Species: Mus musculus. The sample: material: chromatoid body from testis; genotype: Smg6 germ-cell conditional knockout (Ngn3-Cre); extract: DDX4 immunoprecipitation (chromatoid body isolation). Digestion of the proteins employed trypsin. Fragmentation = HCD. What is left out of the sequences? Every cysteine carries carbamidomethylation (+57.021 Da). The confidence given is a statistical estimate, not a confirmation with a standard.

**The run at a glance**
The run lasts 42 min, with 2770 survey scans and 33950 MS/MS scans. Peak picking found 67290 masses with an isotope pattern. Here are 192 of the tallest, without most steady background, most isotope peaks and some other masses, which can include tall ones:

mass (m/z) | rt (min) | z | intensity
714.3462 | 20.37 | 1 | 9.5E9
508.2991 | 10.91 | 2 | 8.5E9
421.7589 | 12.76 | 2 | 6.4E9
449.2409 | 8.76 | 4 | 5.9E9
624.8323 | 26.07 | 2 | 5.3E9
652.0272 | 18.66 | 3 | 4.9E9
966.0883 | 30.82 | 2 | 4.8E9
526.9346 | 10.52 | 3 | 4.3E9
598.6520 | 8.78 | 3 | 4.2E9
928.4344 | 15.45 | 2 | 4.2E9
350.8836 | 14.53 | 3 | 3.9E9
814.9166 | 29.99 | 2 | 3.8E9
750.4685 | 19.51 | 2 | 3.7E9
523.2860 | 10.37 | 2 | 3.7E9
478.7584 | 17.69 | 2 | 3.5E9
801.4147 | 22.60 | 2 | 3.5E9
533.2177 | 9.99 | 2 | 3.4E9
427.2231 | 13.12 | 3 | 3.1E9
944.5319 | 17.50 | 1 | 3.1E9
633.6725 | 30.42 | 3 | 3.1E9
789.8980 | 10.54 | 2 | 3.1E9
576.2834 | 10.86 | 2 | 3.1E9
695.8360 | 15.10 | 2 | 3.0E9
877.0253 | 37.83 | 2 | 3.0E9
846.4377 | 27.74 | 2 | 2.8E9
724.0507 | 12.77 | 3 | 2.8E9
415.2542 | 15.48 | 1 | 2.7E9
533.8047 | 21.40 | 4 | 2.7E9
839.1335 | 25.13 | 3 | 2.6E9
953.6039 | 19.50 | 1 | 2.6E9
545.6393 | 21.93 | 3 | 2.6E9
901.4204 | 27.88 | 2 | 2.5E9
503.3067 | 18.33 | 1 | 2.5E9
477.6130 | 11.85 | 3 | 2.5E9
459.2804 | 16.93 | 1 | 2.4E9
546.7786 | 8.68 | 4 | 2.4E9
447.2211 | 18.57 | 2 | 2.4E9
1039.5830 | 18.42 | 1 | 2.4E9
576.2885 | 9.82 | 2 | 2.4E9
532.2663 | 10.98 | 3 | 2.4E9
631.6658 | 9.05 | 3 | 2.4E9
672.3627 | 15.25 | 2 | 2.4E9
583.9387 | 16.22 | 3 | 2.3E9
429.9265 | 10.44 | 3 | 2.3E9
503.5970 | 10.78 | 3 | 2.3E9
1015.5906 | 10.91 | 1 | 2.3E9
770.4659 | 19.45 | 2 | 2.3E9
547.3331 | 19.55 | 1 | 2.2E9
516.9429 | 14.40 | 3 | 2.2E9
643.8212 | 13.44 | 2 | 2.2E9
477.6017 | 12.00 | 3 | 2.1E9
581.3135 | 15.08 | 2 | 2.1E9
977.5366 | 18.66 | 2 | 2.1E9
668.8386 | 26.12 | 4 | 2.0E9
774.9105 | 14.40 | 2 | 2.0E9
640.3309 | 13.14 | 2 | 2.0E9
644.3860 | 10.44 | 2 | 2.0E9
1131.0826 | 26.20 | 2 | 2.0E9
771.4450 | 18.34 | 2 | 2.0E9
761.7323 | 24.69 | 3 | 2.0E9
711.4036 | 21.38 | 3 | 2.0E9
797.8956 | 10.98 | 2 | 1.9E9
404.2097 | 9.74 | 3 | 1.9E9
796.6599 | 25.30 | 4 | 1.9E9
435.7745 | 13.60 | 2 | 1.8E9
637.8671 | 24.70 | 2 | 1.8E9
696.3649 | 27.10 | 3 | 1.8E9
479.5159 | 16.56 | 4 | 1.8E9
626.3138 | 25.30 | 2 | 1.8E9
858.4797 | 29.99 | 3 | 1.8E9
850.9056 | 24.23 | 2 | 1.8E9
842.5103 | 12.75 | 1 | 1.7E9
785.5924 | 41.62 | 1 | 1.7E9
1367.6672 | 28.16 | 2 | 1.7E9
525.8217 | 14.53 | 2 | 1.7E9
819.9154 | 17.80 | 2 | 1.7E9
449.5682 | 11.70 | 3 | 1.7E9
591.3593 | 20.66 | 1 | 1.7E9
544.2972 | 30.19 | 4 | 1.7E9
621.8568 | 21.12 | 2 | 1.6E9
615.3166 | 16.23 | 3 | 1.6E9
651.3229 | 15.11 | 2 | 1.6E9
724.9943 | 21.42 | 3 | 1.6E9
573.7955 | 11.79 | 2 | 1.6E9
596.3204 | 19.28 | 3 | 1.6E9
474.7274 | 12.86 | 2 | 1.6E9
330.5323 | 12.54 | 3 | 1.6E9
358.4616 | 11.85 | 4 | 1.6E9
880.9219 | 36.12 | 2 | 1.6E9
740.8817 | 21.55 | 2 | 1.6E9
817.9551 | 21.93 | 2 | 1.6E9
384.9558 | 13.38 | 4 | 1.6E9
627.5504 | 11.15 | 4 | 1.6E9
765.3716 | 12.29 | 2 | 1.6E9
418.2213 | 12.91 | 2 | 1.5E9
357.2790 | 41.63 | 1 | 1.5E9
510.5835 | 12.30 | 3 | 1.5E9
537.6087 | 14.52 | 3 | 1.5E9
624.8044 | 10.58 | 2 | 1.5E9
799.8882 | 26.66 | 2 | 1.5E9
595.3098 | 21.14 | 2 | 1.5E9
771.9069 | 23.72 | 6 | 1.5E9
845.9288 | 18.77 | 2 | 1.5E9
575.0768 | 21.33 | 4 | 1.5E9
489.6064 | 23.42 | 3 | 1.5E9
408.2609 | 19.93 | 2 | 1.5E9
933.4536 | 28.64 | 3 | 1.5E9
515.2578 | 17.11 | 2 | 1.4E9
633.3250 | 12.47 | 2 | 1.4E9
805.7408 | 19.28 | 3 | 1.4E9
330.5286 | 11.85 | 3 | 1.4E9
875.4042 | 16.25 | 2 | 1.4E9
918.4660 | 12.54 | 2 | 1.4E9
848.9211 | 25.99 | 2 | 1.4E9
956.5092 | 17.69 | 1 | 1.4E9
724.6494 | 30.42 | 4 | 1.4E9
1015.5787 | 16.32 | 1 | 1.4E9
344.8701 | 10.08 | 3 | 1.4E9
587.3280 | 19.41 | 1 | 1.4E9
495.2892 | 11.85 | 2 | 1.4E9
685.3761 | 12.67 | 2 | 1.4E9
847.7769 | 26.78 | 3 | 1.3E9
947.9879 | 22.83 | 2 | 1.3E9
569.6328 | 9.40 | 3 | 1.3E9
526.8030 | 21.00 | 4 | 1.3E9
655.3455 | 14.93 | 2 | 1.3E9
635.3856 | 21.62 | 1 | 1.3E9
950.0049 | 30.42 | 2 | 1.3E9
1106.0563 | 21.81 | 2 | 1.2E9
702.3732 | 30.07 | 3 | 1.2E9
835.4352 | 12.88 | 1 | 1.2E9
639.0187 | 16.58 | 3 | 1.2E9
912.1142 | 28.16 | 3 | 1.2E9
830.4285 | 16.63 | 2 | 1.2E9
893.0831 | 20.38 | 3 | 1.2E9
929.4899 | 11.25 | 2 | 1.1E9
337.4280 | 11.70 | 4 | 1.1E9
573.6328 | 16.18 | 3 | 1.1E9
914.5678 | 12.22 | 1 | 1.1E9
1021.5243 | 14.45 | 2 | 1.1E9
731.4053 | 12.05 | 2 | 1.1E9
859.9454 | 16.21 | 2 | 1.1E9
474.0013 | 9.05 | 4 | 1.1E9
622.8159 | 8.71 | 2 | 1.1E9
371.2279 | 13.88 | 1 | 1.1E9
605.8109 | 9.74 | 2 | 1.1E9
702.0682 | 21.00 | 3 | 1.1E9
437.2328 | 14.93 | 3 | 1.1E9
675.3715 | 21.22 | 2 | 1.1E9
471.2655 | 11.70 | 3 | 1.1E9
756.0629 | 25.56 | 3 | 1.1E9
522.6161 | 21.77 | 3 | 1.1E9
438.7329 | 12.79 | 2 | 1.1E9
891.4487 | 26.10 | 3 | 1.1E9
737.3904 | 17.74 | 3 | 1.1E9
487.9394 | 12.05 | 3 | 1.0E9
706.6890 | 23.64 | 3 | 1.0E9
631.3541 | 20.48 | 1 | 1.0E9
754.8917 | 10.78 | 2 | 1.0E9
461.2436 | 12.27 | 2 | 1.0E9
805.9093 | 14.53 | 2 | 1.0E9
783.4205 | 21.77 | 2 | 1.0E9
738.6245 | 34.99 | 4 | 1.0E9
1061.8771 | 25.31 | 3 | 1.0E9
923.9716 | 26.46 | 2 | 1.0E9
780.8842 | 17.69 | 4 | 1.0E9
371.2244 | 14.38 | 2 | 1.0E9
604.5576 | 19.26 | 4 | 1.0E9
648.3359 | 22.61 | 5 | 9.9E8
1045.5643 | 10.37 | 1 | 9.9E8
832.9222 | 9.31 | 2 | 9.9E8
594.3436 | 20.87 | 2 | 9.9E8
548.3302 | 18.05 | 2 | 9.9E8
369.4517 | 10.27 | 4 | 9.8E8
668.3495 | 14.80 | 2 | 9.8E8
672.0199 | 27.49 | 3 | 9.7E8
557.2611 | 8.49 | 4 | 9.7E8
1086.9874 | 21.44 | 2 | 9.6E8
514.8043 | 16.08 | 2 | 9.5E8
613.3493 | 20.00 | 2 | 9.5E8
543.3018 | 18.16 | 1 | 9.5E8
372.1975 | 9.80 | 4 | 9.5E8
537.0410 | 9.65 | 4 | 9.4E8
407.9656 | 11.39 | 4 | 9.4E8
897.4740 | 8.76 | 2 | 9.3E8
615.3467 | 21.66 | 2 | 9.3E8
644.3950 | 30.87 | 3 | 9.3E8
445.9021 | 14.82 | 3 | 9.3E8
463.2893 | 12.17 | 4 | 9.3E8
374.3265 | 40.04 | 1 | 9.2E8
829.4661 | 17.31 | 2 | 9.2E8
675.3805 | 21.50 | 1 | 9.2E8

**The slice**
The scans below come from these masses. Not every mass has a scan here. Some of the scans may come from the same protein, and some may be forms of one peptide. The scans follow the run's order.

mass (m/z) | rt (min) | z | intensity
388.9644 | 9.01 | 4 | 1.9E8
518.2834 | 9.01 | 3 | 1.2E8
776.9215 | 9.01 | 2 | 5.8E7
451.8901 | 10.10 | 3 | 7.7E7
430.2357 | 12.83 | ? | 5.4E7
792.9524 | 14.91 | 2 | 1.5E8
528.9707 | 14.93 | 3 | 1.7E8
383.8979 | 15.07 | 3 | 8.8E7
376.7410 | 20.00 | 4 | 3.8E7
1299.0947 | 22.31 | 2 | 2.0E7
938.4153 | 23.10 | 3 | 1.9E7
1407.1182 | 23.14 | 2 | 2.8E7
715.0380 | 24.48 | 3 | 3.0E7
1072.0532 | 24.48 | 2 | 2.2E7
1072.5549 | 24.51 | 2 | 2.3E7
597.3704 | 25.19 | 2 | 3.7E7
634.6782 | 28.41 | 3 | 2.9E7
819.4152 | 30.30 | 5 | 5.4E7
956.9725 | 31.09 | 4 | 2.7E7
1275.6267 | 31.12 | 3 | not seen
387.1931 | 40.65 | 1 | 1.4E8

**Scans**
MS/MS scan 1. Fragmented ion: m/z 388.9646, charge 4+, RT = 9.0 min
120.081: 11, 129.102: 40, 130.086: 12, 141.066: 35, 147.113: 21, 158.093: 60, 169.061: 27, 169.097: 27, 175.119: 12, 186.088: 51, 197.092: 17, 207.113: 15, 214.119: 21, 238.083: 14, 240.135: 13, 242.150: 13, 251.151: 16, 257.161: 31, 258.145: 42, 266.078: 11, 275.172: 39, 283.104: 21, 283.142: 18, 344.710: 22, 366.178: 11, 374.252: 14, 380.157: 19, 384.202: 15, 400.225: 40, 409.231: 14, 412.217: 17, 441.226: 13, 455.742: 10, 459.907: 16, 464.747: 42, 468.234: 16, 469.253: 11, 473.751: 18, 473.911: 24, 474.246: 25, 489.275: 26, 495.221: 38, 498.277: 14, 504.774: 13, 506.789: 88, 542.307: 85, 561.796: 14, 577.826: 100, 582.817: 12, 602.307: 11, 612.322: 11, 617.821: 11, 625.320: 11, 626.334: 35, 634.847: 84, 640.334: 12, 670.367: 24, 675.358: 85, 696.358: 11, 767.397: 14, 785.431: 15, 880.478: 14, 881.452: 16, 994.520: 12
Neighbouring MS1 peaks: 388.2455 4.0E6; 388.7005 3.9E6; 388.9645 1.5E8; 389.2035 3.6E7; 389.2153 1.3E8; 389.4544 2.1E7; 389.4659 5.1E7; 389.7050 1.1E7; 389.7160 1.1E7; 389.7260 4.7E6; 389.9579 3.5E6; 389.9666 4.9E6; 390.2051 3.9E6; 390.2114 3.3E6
Explained peaks: y1 +K 147.11 | y2 +Q 275.17 | y6 785.43 | y8^2 +AR 506.79 | y9^2 +A 542.31 | y10^2 +A 577.83 | y11^2 +N 634.85 | y12^2 +A 670.37 | b2 +VN 214.12 | y1-H2O 129.10 | y1-NH3 130.09 | y2-NH3 258.15 | y8-NH3^2 498.28 | y11-NH3^2 626.33 | b2-NH3 197.09 | a3 257.16
Match: VNANAAARPYHIQK
Est. probability: 99%
Protein: Long-chain-fatty-acid--CoA ligase ACSBG1 (Acsbg1, Q99PU5)

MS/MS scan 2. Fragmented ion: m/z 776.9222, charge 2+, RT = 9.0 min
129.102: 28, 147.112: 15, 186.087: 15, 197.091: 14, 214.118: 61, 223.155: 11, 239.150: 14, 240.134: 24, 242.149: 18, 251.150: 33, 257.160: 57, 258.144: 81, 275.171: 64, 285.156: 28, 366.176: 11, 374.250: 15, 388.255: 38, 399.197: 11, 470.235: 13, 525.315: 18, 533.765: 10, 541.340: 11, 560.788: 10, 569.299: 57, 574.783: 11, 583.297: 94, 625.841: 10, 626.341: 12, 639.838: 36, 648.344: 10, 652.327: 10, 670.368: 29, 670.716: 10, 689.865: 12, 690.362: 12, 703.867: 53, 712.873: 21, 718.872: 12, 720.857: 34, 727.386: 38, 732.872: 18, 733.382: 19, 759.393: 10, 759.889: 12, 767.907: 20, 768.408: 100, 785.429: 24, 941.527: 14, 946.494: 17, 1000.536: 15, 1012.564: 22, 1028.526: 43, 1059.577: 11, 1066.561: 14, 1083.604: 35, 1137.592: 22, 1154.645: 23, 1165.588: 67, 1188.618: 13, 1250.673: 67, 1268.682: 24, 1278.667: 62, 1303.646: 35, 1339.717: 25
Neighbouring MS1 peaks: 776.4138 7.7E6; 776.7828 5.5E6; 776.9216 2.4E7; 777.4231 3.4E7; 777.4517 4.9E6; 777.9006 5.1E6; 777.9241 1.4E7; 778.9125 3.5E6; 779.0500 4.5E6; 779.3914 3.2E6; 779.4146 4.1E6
The same neutral mass as scan 1, in a different charge state and at about the same time. Recurring here: that scan's b2, y1, y2, y6 and y12^2.
Explained peaks: y1 +K 147.11 | y2 +Q 275.17 | y3 +I 388.26 | y4 +H 525.32 | y6 +PY 785.43 | y7 +R 941.53 | y8 +A 1012.56 | y9 +A 1083.60 | y10 +A 1154.65 | y11 +N 1268.68 | y12 +A 1339.72 | y12^2 670.37 | y13^2 +N 727.39 | b2 +VN 214.12 | b3 +A 285.16 | b4 +N 399.20 | b5 +A 470.24 | b8 +AAR 768.41 | b10 +PY 1028.53 | b11 +H 1165.59 | b11^2 583.30 | b12 +I 1278.67 | b12^2 639.84 | b13^2 +Q 703.87 | y1-H2O 129.10 | y2-NH3 258.14 | y13-NH3^2 718.87 | b2-NH3 197.09 | b11-NH3^2 574.78 | a3 257.16 | a10 1000.54 | a11 1137.59 | a12 1250.67 | precursor-H2O^2 767.91 | NA internal 186.09 | HI-CO internal 223.16 | IQ internal 242.15 | HI internal 251.15
Match: VNANAAARPYHIQK
Est. probability: 99%
Protein: Long-chain-fatty-acid--CoA ligase ACSBG1 (Acsbg1, Q99PU5)

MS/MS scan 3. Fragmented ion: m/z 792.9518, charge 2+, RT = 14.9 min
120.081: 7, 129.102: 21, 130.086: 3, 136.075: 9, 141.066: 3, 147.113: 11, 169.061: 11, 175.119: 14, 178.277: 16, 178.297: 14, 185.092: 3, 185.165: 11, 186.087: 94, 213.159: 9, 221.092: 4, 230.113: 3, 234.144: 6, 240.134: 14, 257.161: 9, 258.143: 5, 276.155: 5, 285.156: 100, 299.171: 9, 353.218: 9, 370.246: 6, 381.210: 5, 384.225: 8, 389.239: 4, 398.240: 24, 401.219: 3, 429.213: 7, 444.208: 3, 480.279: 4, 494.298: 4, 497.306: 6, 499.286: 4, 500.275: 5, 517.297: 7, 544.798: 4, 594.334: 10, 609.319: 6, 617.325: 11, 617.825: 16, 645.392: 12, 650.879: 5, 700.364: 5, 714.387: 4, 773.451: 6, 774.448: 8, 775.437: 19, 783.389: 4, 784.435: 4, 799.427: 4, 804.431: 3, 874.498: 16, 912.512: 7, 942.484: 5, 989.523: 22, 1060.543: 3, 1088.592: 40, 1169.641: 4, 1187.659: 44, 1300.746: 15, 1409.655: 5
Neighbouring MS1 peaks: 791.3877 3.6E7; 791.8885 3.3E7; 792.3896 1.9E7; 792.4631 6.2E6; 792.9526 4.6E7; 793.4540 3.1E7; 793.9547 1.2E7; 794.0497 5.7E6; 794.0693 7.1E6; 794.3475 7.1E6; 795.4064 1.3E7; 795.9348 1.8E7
Explained peaks: y1 +K 147.11 | y2 +E 276.16 | y3 +L 389.24 | y4 +Q 517.30 | y5 +K 645.39 | y6 +Q 773.45 | y7 +T 874.50 | y8 +D 989.52 | y9 +V 1088.59 | y9^2 544.80 | y10 +V 1187.66 | y10^2 594.33 | y11 +I 1300.75 | y11^2 650.88 | b2 +AN 186.09 | b3 +V 285.16 | b4 +I 398.24 | b5 +V 497.31 | y1-H2O 129.10 | y1-NH3 130.09 | y2-H2O 258.14 | y4-H2O 499.29 | y4-NH3 500.28 | y10-H2O 1169.64 | b2-NH3 169.06 | b4-NH3 381.21 | b5-NH3 480.28 | a3 257.16 | a4 370.25 | precursor-NH3^2 784.44 | VI-CO internal 185.17 | VI internal 213.16 | TQ internal 230.11 | VDTQ internal 444.21
Match: ANVIVVDTQKQLEK
Est. probability: 99%
Protein: Long-chain-fatty-acid--CoA ligase ACSBG1 (Acsbg1, Q99PU5)

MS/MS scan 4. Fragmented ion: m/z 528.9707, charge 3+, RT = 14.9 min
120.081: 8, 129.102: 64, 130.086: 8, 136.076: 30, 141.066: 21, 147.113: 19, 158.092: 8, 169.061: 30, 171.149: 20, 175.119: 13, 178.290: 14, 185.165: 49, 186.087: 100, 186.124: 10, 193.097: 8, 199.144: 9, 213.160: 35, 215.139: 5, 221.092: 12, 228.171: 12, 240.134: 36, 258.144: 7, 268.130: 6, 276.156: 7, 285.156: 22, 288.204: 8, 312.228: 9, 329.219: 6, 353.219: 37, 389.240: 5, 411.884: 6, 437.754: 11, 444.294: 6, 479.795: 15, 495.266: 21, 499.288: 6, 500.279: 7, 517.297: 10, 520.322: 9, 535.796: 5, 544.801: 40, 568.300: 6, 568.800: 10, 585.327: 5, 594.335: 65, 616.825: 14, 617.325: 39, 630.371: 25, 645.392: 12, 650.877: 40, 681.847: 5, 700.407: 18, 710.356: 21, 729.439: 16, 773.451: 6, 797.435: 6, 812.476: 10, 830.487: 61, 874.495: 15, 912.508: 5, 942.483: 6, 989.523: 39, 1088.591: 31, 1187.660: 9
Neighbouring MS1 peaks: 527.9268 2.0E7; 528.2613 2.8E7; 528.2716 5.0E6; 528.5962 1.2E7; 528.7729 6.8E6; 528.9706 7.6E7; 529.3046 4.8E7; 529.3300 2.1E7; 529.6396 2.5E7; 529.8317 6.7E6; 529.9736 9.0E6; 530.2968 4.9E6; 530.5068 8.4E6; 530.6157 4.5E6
Same neutral mass as scan 3, at another charge and at about the same time. Recurring here: scan 3's y6, y7, y8, y9, y9^2, y10, y10^2 and y11^2.
Explained peaks: y1 +K 147.11 | y2 +E 276.16 | y3 +L 389.24 | y4 +Q 517.30 | y5 +K 645.39 | y6 +Q 773.45 | y7 +T 874.50 | y7^2 437.75 | y8 +D 989.52 | y8^2 495.27 | y9 +V 1088.59 | y9^2 544.80 | y10 +V 1187.66 | y10^2 594.34 | y11^2 +I 650.88 | y12^2 +V 700.41 | b2 +AN 186.09 | b3 +V 285.16 | y1-H2O 129.10 | y1-NH3 130.09 | y2-H2O 258.14 | y4-H2O 499.29 | y9-H2O^2 535.80 | y10-H2O^2 585.33 | b2-NH3 169.06 | b3-NH3 268.13 | a2 158.09 | VV-CO internal 171.15 | VI-CO internal 185.17 | VV internal 199.14 | VI internal 213.16 | VIV internal 312.23
Match: ANVIVVDTQKQLEK
Est. probability: 99%
Protein: Long-chain-fatty-acid--CoA ligase ACSBG1 (Acsbg1, Q99PU5)

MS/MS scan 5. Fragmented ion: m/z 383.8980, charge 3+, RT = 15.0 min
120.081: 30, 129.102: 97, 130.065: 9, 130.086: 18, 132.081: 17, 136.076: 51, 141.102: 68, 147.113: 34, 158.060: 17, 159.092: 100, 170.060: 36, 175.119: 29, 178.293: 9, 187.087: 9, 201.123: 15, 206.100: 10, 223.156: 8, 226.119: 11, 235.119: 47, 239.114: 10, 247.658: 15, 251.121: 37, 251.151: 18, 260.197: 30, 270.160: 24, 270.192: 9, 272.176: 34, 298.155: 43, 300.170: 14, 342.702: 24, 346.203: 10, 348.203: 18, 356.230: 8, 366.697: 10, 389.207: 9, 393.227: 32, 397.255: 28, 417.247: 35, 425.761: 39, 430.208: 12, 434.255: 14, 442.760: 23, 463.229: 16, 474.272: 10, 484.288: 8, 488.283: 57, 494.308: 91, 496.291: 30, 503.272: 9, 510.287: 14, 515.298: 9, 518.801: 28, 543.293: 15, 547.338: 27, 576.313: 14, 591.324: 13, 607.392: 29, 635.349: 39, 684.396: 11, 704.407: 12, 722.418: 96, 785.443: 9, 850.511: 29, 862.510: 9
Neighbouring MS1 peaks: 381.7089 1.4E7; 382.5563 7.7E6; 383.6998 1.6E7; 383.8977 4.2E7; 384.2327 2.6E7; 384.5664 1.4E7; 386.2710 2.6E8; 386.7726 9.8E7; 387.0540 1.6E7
Explained peaks: y1 +K 147.11 | y2 +L 260.20 | y3 +H 397.26 | y4 +P 494.31 | y4^2 247.66 | y5 +L 607.39 | y6 +D 722.42 | y7 +K 850.51 | y7^2 425.76 | y8^2 +W 518.80 | y8^3 346.20 | b2 +IW 300.17 | b4 +KD 543.29 | y1-H2O 129.10 | y1-NH3 130.09 | y6-H2O 704.41 | y7-NH3^2 417.25 | y8-NH3^2 510.29 | a2 272.18 | a4 515.30 | LPH internal 348.20 | WKD internal 430.21 | DLPH internal 463.23 | W immonium 159.09
Match: IWKDLPHLK
Est. probability: 99%
Protein: Long-chain-fatty-acid--CoA ligase ACSBG1 (Acsbg1, Q99PU5)

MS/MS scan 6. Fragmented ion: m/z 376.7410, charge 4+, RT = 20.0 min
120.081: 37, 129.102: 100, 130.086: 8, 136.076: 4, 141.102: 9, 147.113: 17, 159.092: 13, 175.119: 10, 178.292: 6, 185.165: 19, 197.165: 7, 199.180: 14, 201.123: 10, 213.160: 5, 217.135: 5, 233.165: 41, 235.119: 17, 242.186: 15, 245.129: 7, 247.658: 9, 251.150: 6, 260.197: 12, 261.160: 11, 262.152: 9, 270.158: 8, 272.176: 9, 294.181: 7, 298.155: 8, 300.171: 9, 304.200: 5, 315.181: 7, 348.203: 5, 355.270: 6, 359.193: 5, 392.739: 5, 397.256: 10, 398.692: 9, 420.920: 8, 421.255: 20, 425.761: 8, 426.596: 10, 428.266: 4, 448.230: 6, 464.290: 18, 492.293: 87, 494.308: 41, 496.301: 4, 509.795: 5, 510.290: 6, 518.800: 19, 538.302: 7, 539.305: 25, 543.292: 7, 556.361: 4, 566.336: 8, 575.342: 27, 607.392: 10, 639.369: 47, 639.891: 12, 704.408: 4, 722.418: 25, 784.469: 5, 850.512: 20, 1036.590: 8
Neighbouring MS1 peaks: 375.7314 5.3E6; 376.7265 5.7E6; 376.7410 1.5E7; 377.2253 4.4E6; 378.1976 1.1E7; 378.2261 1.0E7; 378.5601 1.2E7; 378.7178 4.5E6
Relative to scan 5, the neutral mass is about 354.26 Da heavier. Recurring here: scan 5's y3, y4, y4^2, y5, y6, y7, y7^2 and y8^2. Shifted by that mass, divided by the ion's charge: scan 5's y8^3 to 464.29 (y11^3 here).
Explained peaks: y1 +K 147.11 | y2 +L 260.20 | y3 +H 397.26 | y4 +P 494.31 | y4^2 247.66 | y5 +L 607.39 | y5^2 304.20 | y6 +D 722.42 | y7 +K 850.51 | y7^2 425.76 | y8 +W 1036.59 | y8^2 518.80 | y9^2 +I 575.34 | y10^3 +K 426.60 | y11^3 +L 464.29 | b3 +ILK 355.27 | y1-H2O 129.10 | y1-NH3 130.09 | y2-H2O 242.19 | y6-H2O 704.41 | y8-H2O^2 509.80 | y8-NH3^2 510.29 | y9-H2O^2 566.34 | a2 199.18 | LPH internal 348.20 | KIW internal 428.27 | IWKD internal 543.29 | KIWK internal 556.36 | W immonium 159.09
Match: ILKIWKDLPHLK
Est. probability: 99%
Protein: Long-chain-fatty-acid--CoA ligase ACSBG1 (Acsbg1, Q99PU5)

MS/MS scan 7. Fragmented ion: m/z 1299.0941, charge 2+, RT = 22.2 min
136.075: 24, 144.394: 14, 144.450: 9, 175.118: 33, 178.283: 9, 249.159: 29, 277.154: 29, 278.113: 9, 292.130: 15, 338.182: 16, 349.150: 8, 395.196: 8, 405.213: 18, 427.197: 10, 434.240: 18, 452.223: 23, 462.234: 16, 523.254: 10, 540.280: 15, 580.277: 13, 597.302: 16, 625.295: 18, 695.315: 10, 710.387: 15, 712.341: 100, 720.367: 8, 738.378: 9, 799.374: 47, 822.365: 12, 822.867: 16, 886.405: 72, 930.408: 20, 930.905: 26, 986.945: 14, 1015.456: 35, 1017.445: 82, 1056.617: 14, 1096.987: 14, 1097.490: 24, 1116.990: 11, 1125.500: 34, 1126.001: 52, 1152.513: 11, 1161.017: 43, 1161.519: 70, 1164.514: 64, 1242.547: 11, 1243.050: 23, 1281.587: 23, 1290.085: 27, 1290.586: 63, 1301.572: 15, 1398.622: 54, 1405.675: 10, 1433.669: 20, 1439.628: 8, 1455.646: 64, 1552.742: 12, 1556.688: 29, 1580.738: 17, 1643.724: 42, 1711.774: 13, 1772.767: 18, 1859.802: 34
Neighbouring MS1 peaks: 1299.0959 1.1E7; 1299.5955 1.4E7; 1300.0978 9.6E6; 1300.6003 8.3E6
Explained peaks: y1 +R 175.12 | y2 +Y 338.18 | y3 +N 452.22 | y5 +PY 712.34 | y6 +S 799.37 | y7 +S 886.41 | y8 +M 1017.45 | y9 +F 1164.51 | y10 +H 1301.57 | y11 +P 1398.62 | y12 +G 1455.65 | y13 +T 1556.69 | y14 +S 1643.72 | y14^2 822.37 | y15 +E 1772.77 | y16 +S 1859.80 | y16^2 930.41 | y17^2 +L 986.95 | y18^2 +G 1015.46 | y19^2 +Y 1096.99 | y20^2 +G 1125.50 | y21^2 +A 1161.02 | y22^2 +Y 1242.55 | b2 +LY 277.15 | b4 +AG 405.21 | b6 +YG 625.30 | b7 +L 738.38 | b14 1433.67 | b15 +F 1580.74 | b16 +M 1711.77 | y5-NH3 695.32 | y20-NH3^2 1116.99 | y21-NH3^2 1152.51 | b7-H2O 720.37 | a2 249.16 | a6 597.30 | a7 710.39 | a14 1405.68 | a15 1552.74 | precursor-H2O^2 1290.09 | precursor-NH3^2 1290.59 | YN internal 278.11 | YAG internal 292.13 | AGYG internal 349.15 | Y immonium 136.08 | y14^2 isotope 822.87 | y16^2 isotope 930.91 | y19^2 isotope 1097.49 | y20^2 isotope 1126.00 | y21^2 isotope 1161.52 | y22^2 isotope 1243.05
Match: LYAGYGLSESTGPHFMSSPYNYR
Est. probability: 99%
Protein: Long-chain-fatty-acid--CoA ligase ACSBG1 (Acsbg1, Q99PU5)

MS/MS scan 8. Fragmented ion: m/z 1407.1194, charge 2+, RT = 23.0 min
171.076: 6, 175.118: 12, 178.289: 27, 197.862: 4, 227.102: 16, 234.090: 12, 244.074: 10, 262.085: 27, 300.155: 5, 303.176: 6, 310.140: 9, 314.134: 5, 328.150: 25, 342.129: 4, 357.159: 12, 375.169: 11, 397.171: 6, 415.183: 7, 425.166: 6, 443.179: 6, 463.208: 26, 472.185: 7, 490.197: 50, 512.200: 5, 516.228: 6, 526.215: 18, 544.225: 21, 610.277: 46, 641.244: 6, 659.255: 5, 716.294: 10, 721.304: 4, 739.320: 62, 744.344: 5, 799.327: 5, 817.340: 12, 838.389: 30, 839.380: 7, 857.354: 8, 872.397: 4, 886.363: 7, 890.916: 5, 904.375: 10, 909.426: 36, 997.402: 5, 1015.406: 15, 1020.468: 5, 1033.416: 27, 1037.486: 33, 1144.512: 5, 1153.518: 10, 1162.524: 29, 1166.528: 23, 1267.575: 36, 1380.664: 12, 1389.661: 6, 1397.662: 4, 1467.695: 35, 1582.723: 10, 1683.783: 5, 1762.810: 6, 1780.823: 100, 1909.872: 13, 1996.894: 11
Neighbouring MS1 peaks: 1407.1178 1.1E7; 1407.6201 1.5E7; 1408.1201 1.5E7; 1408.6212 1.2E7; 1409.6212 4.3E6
Explained peaks: y1 +R 175.12 | y2 +Q 303.18 | y3 +C 463.21 | y4 +F 610.28 | y5 +E 739.32 | y6 +V 838.39 | y7 +A 909.43 | y8 +Q 1037.49 | y9 +E 1166.53 | y10 +T 1267.58 | y11 +L 1380.66 | y12 +S 1467.70 | y13 +D 1582.72 | y14 +T 1683.78 | y15 +P 1780.82 | y15^2 890.92 | y16 +E 1909.87 | y17 +S 1996.89 | y20^2 +PET 1162.52 | b2 +CT 262.09 | b3 +L 375.17 | b4 +D 490.20 | b6 +PE 716.29 | b7 +T 817.34 | b8 +S 904.38 | b9 +E 1033.42 | y5-H2O 721.30 | y8-NH3 1020.47 | y15-H2O 1762.81 | y20-H2O^2 1153.52 | b2-H2O 244.07 | b3-H2O 357.16 | b4-H2O 472.19 | b7-H2O 799.33 | b8-H2O 886.36 | b9-H2O 1015.41 | a2 234.09 | PE internal 227.10 | AVE internal 300.16 | PET-H2O internal 310.14 | SEP internal 314.13 | PET internal 328.15 | DPE internal 342.13 | PETS internal 415.18 | DPET internal 443.18 | PETSE internal 544.23
Match: CTLDPETSEPTDSLTEQAVEFCQR
Est. probability: 99%
Protein: Long-chain-fatty-acid--CoA ligase ACSBG1 (Acsbg1, Q99PU5)

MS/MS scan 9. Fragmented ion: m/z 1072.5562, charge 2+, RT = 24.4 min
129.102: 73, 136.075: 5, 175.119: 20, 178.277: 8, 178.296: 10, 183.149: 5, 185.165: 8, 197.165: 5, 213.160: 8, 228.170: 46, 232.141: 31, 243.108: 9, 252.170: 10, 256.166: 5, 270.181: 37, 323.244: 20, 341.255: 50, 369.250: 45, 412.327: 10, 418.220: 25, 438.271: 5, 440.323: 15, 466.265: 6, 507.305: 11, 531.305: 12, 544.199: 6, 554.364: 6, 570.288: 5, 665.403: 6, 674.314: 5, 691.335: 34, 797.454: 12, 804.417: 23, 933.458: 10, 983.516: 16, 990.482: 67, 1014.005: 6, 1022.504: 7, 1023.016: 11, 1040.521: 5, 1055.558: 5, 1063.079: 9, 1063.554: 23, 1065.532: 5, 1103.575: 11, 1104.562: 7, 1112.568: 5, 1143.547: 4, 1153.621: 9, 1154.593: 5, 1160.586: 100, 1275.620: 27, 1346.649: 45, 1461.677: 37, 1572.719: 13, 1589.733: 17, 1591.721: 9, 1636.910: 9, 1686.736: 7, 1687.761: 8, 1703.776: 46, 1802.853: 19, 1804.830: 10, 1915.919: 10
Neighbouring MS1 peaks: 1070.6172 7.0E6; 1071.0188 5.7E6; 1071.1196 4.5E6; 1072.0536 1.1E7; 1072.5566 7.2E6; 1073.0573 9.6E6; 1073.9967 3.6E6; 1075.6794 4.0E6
Explained peaks: y1 +R 175.12 | y2 +G 232.14 | y3 +W 418.22 | y4 +L 531.31 | y5 +C 691.34 | y6 +I 804.42 | y7 +E 933.46 | y8 +G 990.48 | y9 +I 1103.58 | y10 +G 1160.59 | y11 +D 1275.62 | y12 +A 1346.65 | y13 +D 1461.68 | y14 +Q 1589.73 | y15 +N 1703.78 | y16 +V 1802.85 | y17 +L 1915.92 | b2 +VK 228.17 | b3 +L 341.26 | b4 +V 440.32 | b5 +N 554.36 | b7 +QD 797.45 | b9 +AD 983.52 | b11 +GI 1153.62 | y5-NH3 674.31 | y10-NH3 1143.55 | y14-NH3 1572.72 | y15-NH3 1686.74 | y18-NH3^2 1014.01 | b3-H2O 323.24 | b6-NH3 665.40 | a4 412.33 | LV-CO internal 185.17 | LV internal 213.16 | NQ internal 243.11
Match: VKLVNQDADGIGEICLWGR as its M+1 isotope
Est. probability: 99%
Protein: Long-chain-fatty-acid--CoA ligase ACSBG1 (Acsbg1, Q99PU5)

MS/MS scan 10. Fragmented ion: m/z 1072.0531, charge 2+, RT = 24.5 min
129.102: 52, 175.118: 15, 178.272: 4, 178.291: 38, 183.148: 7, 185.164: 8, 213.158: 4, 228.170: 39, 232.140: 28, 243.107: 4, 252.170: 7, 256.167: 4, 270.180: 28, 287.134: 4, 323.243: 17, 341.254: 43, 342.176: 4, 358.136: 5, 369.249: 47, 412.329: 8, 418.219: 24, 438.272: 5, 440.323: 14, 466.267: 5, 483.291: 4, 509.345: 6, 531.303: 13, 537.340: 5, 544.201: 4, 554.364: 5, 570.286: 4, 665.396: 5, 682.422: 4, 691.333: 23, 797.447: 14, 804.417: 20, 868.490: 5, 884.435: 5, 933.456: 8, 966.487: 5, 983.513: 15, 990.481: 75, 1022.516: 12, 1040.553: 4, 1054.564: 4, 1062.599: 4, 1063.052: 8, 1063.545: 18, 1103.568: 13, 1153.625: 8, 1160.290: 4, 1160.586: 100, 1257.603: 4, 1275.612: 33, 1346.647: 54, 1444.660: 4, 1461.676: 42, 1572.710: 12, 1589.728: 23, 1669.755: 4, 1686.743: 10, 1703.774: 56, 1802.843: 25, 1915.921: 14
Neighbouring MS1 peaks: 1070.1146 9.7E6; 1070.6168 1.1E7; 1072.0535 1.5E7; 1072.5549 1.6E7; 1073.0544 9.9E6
Explained peaks: y1 +R 175.12 | y2 +G 232.14 | y3 +W 418.22 | y4 +L 531.30 | y5 +C 691.33 | y6 +I 804.42 | y7 +E 933.46 | y8 +G 990.48 | y9 +I 1103.57 | y10 +G 1160.59 | y11 +D 1275.61 | y12 +A 1346.65 | y13 +D 1461.68 | y14 +Q 1589.73 | y15 +N 1703.77 | y16 +V 1802.84 | y17 +L 1915.92 | y18^2 +K 1022.52 | b2 +VK 228.17 | b3 +L 341.25 | b4 +V 440.32 | b5 +N 554.36 | b6 +Q 682.42 | b7 +D 797.45 | b8 +A 868.49 | b9 +D 983.51 | b11 +GI 1153.63 | y11-H2O 1257.60 | y13-NH3 1444.66 | y14-NH3 1572.71 | y15-NH3 1686.74 | b3-H2O 323.24 | b5-NH3 537.34 | b6-NH3 665.40 | b9-NH3 966.49 | a4 412.33 | precursor-H2O^2 1063.05 | precursor-NH3^2 1063.55 | LV-CO internal 185.16 | LV internal 213.16 | NQ internal 243.11 | VNQ internal 342.18 | NQD internal 358.14
Match: VKLVNQDADGIGEICLWGR
Est. probability: 99%
Protein: Long-chain-fatty-acid--CoA ligase ACSBG1 (Acsbg1, Q99PU5)

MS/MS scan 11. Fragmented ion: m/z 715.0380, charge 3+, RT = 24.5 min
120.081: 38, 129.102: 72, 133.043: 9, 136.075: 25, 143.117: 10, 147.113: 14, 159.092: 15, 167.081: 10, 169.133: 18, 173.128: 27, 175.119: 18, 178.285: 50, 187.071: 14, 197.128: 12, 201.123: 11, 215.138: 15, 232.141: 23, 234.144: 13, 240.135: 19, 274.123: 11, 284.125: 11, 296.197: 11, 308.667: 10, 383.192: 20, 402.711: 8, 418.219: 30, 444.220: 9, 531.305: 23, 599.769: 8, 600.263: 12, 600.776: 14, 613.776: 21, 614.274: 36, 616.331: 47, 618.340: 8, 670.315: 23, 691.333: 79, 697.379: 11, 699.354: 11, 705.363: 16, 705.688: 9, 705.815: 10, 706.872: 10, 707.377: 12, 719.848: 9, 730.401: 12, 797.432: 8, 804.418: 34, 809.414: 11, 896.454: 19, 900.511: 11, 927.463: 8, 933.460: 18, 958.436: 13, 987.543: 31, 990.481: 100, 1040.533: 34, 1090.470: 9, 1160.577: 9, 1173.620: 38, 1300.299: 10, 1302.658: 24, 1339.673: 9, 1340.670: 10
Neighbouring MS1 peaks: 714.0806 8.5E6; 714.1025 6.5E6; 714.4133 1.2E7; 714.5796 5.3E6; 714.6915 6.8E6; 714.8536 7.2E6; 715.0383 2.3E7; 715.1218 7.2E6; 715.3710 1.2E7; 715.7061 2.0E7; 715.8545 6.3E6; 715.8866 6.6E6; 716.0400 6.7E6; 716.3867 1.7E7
The same neutral mass as scan 10, at another charge and at about the same time. The peaks in common include that scan's y2, y3, y4, y5, y6, y7, y8 and y10.
Explained peaks: y1 +R 175.12 | y2 +G 232.14 | y3 +W 418.22 | y4 +L 531.31 | y5 +C 691.33 | y6 +I 804.42 | y6^2 402.71 | y7 +E 933.46 | y8 +G 990.48 | y10 +GI 1160.58 | b10 1040.53 | b13 +IGE 1339.67 | C(cam) immonium 133.04 | W immonium 159.09 | b13 isotope 1340.67
Match: VKLVNQDADGIGEICLWGR
Est. probability: 99%
Protein: Long-chain-fatty-acid--CoA ligase ACSBG1 (Acsbg1, Q99PU5)

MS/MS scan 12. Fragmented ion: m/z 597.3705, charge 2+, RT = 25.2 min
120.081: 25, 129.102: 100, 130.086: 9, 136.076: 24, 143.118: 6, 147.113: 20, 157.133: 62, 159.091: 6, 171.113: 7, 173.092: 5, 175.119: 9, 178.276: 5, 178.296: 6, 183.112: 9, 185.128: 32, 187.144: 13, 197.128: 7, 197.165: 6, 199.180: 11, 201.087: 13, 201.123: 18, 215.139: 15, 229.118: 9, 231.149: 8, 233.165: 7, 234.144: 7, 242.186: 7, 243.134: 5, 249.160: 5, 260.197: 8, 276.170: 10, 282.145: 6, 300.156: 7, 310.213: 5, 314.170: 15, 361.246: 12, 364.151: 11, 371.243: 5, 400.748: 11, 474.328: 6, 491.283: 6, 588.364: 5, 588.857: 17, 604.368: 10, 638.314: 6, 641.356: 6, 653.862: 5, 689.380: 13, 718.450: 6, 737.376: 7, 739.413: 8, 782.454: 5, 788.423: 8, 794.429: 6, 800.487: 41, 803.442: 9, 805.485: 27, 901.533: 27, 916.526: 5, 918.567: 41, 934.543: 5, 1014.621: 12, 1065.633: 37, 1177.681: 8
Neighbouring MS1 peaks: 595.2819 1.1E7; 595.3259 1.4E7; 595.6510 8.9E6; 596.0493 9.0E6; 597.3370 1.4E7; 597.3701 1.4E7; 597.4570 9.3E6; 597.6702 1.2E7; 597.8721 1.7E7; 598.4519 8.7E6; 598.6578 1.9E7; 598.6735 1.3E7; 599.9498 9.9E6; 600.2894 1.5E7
Explained peaks: y1 +K 147.11 | y2 +L 260.20 | y3 +T 361.25 | y4 +L 474.33 | y6 +ML 718.45 | y7 +S 805.49 | y8 +L 918.57 | y9 +F 1065.63 | b2 +KF 276.17 | b8 934.54 | y1-H2O 129.10 | y1-NH3 130.09 | y2-H2O 242.19 | b3-H2O 371.24 | b8-H2O 916.53 | precursor-H2O^2 588.36 | precursor-NH3^2 588.86 | F immonium 120.08
Match: KFLSMLLTLK
Est. probability: 99%
Protein: Long-chain-fatty-acid--CoA ligase ACSBG1 (Acsbg1, Q99PU5)

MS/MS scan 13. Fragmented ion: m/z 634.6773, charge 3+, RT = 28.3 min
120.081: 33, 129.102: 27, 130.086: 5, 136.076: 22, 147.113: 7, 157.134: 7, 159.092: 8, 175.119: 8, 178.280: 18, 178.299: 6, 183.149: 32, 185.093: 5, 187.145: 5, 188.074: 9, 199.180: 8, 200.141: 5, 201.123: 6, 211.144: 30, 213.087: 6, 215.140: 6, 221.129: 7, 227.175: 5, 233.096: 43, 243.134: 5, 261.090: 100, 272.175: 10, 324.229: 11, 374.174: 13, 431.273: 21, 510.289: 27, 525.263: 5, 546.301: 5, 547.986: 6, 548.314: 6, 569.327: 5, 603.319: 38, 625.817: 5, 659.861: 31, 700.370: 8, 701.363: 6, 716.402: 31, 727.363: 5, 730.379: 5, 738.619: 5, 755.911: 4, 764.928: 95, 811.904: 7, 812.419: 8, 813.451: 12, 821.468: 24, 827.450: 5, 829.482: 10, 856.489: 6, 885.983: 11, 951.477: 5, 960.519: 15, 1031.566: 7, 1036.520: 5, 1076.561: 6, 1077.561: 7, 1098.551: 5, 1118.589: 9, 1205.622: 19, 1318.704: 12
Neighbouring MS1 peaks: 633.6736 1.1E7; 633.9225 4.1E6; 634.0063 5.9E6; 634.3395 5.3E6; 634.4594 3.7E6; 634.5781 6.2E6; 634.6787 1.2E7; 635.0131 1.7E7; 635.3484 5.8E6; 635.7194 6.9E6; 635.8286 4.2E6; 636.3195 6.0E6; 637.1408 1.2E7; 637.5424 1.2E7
Explained peaks: y1 +K 147.11 | y3 +QR 431.27 | y4 +D 546.30 | y5 +G 603.32 | y6 +I 716.40 | y7 +L 829.48 | y8 +M 960.52 | y9 +A 1031.57 | y10 +S 1118.59 | y11 +S 1205.62 | y12 +I 1318.70 | y12^2 659.86 | y14^2 +PI 764.93 | y14^3 510.29 | y15^2 +L 821.47 | y15^3 547.99 | y16^2 +E 885.98 | b2 +ME 261.09 | b3 +L 374.17 | y1-H2O 129.10 | y1-NH3 130.09 | y14-H2O^2 755.91 | a2 233.10 | LP-CO internal 183.15 | II-CO internal 199.18 | IS internal 201.12 | LP internal 211.14 | EL-CO internal 215.14 | II internal 227.18 | EL internal 243.13 | LPI internal 324.23 | PIISSA internal 569.33
Match: MELPIISSAMLIGDQRK
Est. probability: 99%
Protein: Long-chain-fatty-acid--CoA ligase ACSBG1 (Acsbg1, Q99PU5)

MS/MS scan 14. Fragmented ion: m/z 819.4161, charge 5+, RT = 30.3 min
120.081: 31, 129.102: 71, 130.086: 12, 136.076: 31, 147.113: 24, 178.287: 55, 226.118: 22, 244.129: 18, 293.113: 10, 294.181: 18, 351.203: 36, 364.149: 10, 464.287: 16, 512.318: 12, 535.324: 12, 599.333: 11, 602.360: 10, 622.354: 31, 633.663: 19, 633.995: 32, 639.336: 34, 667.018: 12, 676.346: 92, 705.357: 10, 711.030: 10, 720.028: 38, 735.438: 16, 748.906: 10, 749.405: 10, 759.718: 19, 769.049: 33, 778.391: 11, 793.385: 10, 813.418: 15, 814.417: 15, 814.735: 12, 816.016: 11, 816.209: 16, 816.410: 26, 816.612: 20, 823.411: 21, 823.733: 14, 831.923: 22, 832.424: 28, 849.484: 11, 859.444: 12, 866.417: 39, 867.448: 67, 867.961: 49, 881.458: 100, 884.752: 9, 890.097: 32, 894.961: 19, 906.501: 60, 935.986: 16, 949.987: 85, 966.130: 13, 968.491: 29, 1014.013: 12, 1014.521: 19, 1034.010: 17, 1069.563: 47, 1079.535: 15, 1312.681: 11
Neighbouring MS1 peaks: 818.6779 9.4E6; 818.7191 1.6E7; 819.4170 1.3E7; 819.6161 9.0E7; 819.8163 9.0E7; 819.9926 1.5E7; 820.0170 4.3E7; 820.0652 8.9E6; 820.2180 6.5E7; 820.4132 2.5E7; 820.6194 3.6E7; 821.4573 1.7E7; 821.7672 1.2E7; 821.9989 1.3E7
Explained peaks: y1 +K 147.11 | y2 +F 294.18 | y3 +G 351.20 | y4 +L 464.29 | y5 +A 535.32 | y6 +S 622.35 | y7 +L 735.44 | y8 +N 849.48 | y9 +G 906.50 | y10 +Y 1069.56 | y11^2 +K 599.33 | y12 +D 1312.68 | y14^2 +AL 748.91 | y16^2 +YE 894.96 | y17^2 +F 968.49 | y18^2 +M 1034.01 | b4 512.32 | b13^2 831.92 | b14^2 +V 881.46 | b15^2 +H 949.99 | b15^3 633.66 | b16^2 +Q 1014.01 | b16^3 676.35 | b17^2 +M 1079.54 | b17^3 720.03 | b18^3 +F 769.05 | b19^3 +Y 823.41 | b20^3 +E 866.42 | b21^3 +A 890.10 | b23^3 +LD 966.13 | y1-H2O 129.10 | y1-NH3 130.09 | precursor-NH3^5 816.02 | DK internal 244.13 | YE internal 293.11 | YEA internal 364.15 | F immonium 120.08 | Y immonium 136.08 | b15^3 isotope 634.00 | y14^2 isotope 749.41 | precursor-NH3^5 isotope 816.21 | precursor-NH3^5 2nd isotope 816.41 | precursor-NH3^5 3rd isotope 816.61 | b13^2 isotope 832.42 | b16^2 isotope 1014.52
Match: LRLEPFCTQRPYTVHQMFYEALDKYGNLSALGFK
Est. probability: 99%
Protein: Long-chain-fatty-acid--CoA ligase ACSBG1 (Acsbg1, Q99PU5)

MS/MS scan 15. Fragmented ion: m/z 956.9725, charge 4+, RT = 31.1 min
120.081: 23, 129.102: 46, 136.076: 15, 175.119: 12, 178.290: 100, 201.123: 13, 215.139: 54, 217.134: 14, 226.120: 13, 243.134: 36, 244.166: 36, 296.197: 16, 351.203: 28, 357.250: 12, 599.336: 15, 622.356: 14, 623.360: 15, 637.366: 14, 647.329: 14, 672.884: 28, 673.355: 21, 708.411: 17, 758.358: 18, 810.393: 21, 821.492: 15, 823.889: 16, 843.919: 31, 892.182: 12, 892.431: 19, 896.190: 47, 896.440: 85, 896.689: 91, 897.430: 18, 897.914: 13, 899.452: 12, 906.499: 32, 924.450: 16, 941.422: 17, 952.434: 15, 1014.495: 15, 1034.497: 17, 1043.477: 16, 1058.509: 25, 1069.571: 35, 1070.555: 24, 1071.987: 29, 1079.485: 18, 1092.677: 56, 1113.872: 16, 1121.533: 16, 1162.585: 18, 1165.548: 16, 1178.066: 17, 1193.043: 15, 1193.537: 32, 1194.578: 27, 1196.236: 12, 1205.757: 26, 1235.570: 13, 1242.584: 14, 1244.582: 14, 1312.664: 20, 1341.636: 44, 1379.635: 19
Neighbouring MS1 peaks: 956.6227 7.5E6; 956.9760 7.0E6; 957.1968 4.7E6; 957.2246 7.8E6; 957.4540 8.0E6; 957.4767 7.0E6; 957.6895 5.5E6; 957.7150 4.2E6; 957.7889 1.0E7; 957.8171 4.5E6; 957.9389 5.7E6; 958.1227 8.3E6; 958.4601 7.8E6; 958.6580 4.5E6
Explained peaks: y3 +GFK 351.20 | y6 +SAL 622.36 | y9 +GNL 906.50 | y10 +Y 1069.57 | y11^2 +K 599.34 | y30^3 1194.58 | y30^4 896.19 | b2 +LE 243.13 | y1-H2O 129.10 | b8-H2O 1014.50 | a2 215.14 | F immonium 120.08 | Y immonium 136.08 | y6 isotope 623.36 | y30^4 isotope 896.44 | y30^4 2nd isotope 896.69
Match: LEPFCTQRPYTVHQMFYEALDKYGNLSALGFK as its M+1 isotope
Est. probability: 60%
Protein: Long-chain-fatty-acid--CoA ligase ACSBG1 (Acsbg1, Q99PU5), if the peptide is right

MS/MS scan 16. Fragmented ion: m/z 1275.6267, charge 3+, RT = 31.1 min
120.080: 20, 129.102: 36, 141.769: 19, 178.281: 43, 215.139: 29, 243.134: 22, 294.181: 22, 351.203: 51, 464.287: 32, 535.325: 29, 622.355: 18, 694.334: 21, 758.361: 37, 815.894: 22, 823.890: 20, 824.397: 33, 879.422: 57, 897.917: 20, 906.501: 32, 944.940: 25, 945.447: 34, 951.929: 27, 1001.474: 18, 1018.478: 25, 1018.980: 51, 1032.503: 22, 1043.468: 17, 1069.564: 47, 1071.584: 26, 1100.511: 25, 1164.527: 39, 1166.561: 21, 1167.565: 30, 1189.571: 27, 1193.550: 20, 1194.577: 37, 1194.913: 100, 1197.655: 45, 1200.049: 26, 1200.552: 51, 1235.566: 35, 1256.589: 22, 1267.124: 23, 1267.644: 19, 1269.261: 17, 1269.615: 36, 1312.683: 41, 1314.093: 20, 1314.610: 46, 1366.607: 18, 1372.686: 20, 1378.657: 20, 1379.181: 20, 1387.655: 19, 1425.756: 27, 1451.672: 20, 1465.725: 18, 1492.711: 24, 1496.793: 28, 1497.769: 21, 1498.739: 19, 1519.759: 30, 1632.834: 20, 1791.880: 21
Explained peaks: y2 +FK 294.18 | y3 +G 351.20 | y4 +L 464.29 | y5 +A 535.33 | y6 +S 622.36 | y9 +GNL 906.50 | y10 +Y 1069.56 | y11 +K 1197.66 | y12 +D 1312.68 | y13 +L 1425.76 | y14 +A 1496.79 | y20^2 1166.56 | y30^3 1194.58 | b2 +LE 243.13 | b8 1032.50 | b12 1492.71 | b14^2 +HQ 879.42 | b15^2 +M 944.94 | b16^2 +F 1018.48 | b18^2 +YE 1164.53 | b19^2 +A 1200.05 | b20^2 +L 1256.59 | b21^2 +D 1314.09 | y1-H2O 129.10 | y25-H2O^2 1465.73 | a2 215.14 | precursor-NH3^3 1269.62 | F immonium 120.08 | b15^2 isotope 945.45 | b16^2 isotope 1018.98 | y30^3 isotope 1194.91 | b19^2 isotope 1200.55
Match: LEPFCTQRPYTVHQMFYEALDKYGNLSALGFK as its M+1 isotope
Est. probability: 99%
Protein: Long-chain-fatty-acid--CoA ligase ACSBG1 (Acsbg1, Q99PU5)

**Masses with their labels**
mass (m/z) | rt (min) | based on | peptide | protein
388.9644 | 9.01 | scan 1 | VNANAAARPYHIQK | Acsbg1
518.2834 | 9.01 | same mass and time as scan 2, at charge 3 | VNANAAARPYHIQK | Acsbg1
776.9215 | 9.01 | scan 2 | VNANAAARPYHIQK | Acsbg1
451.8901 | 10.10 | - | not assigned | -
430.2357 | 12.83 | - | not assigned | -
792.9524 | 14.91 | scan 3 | ANVIVVDTQKQLEK | Acsbg1
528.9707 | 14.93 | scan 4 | ANVIVVDTQKQLEK | Acsbg1
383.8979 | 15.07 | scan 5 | IWKDLPHLK | Acsbg1
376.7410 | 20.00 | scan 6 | ILKIWKDLPHLK | Acsbg1
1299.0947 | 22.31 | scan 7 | LYAGYGLSESTGPHFMSSPYNYR | Acsbg1
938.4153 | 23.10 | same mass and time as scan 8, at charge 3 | CTLDPETSEPTDSLTEQAVEFCQR | Acsbg1
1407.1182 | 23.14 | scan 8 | CTLDPETSEPTDSLTEQAVEFCQR | Acsbg1
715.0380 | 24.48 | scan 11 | VKLVNQDADGIGEICLWGR | Acsbg1
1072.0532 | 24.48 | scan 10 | VKLVNQDADGIGEICLWGR | Acsbg1
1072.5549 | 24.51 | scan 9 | VKLVNQDADGIGEICLWGR as its M+1 isotope | Acsbg1
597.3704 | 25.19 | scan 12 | KFLSMLLTLK | Acsbg1
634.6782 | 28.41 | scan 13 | MELPIISSAMLIGDQRK | Acsbg1
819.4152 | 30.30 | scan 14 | LRLEPFCTQRPYTVHQMFYEALDKYGNLSALGFK | Acsbg1
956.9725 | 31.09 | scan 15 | LEPFCTQRPYTVHQMFYEALDKYGNLSALGFK as its M+1 isotope (uncertain) | Acsbg1, if the peptide is right
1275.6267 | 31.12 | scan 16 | LEPFCTQRPYTVHQMFYEALDKYGNLSALGFK as its M+1 isotope | Acsbg1
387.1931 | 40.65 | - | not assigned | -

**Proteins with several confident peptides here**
- Scans 1, 2, 3, 4, 5, 6, 7, 8, 9, 10, 11, 12, 13, 14 and 16: 11 peptides of Long-chain-fatty-acid--CoA ligase ACSBG1 (Acsbg1, Q99PU5). These scans cover residues 89-122, 202-227, 467-489, 502-520, 586-635 and 665-678 of its 721 residues. Scan 15 may belong here too.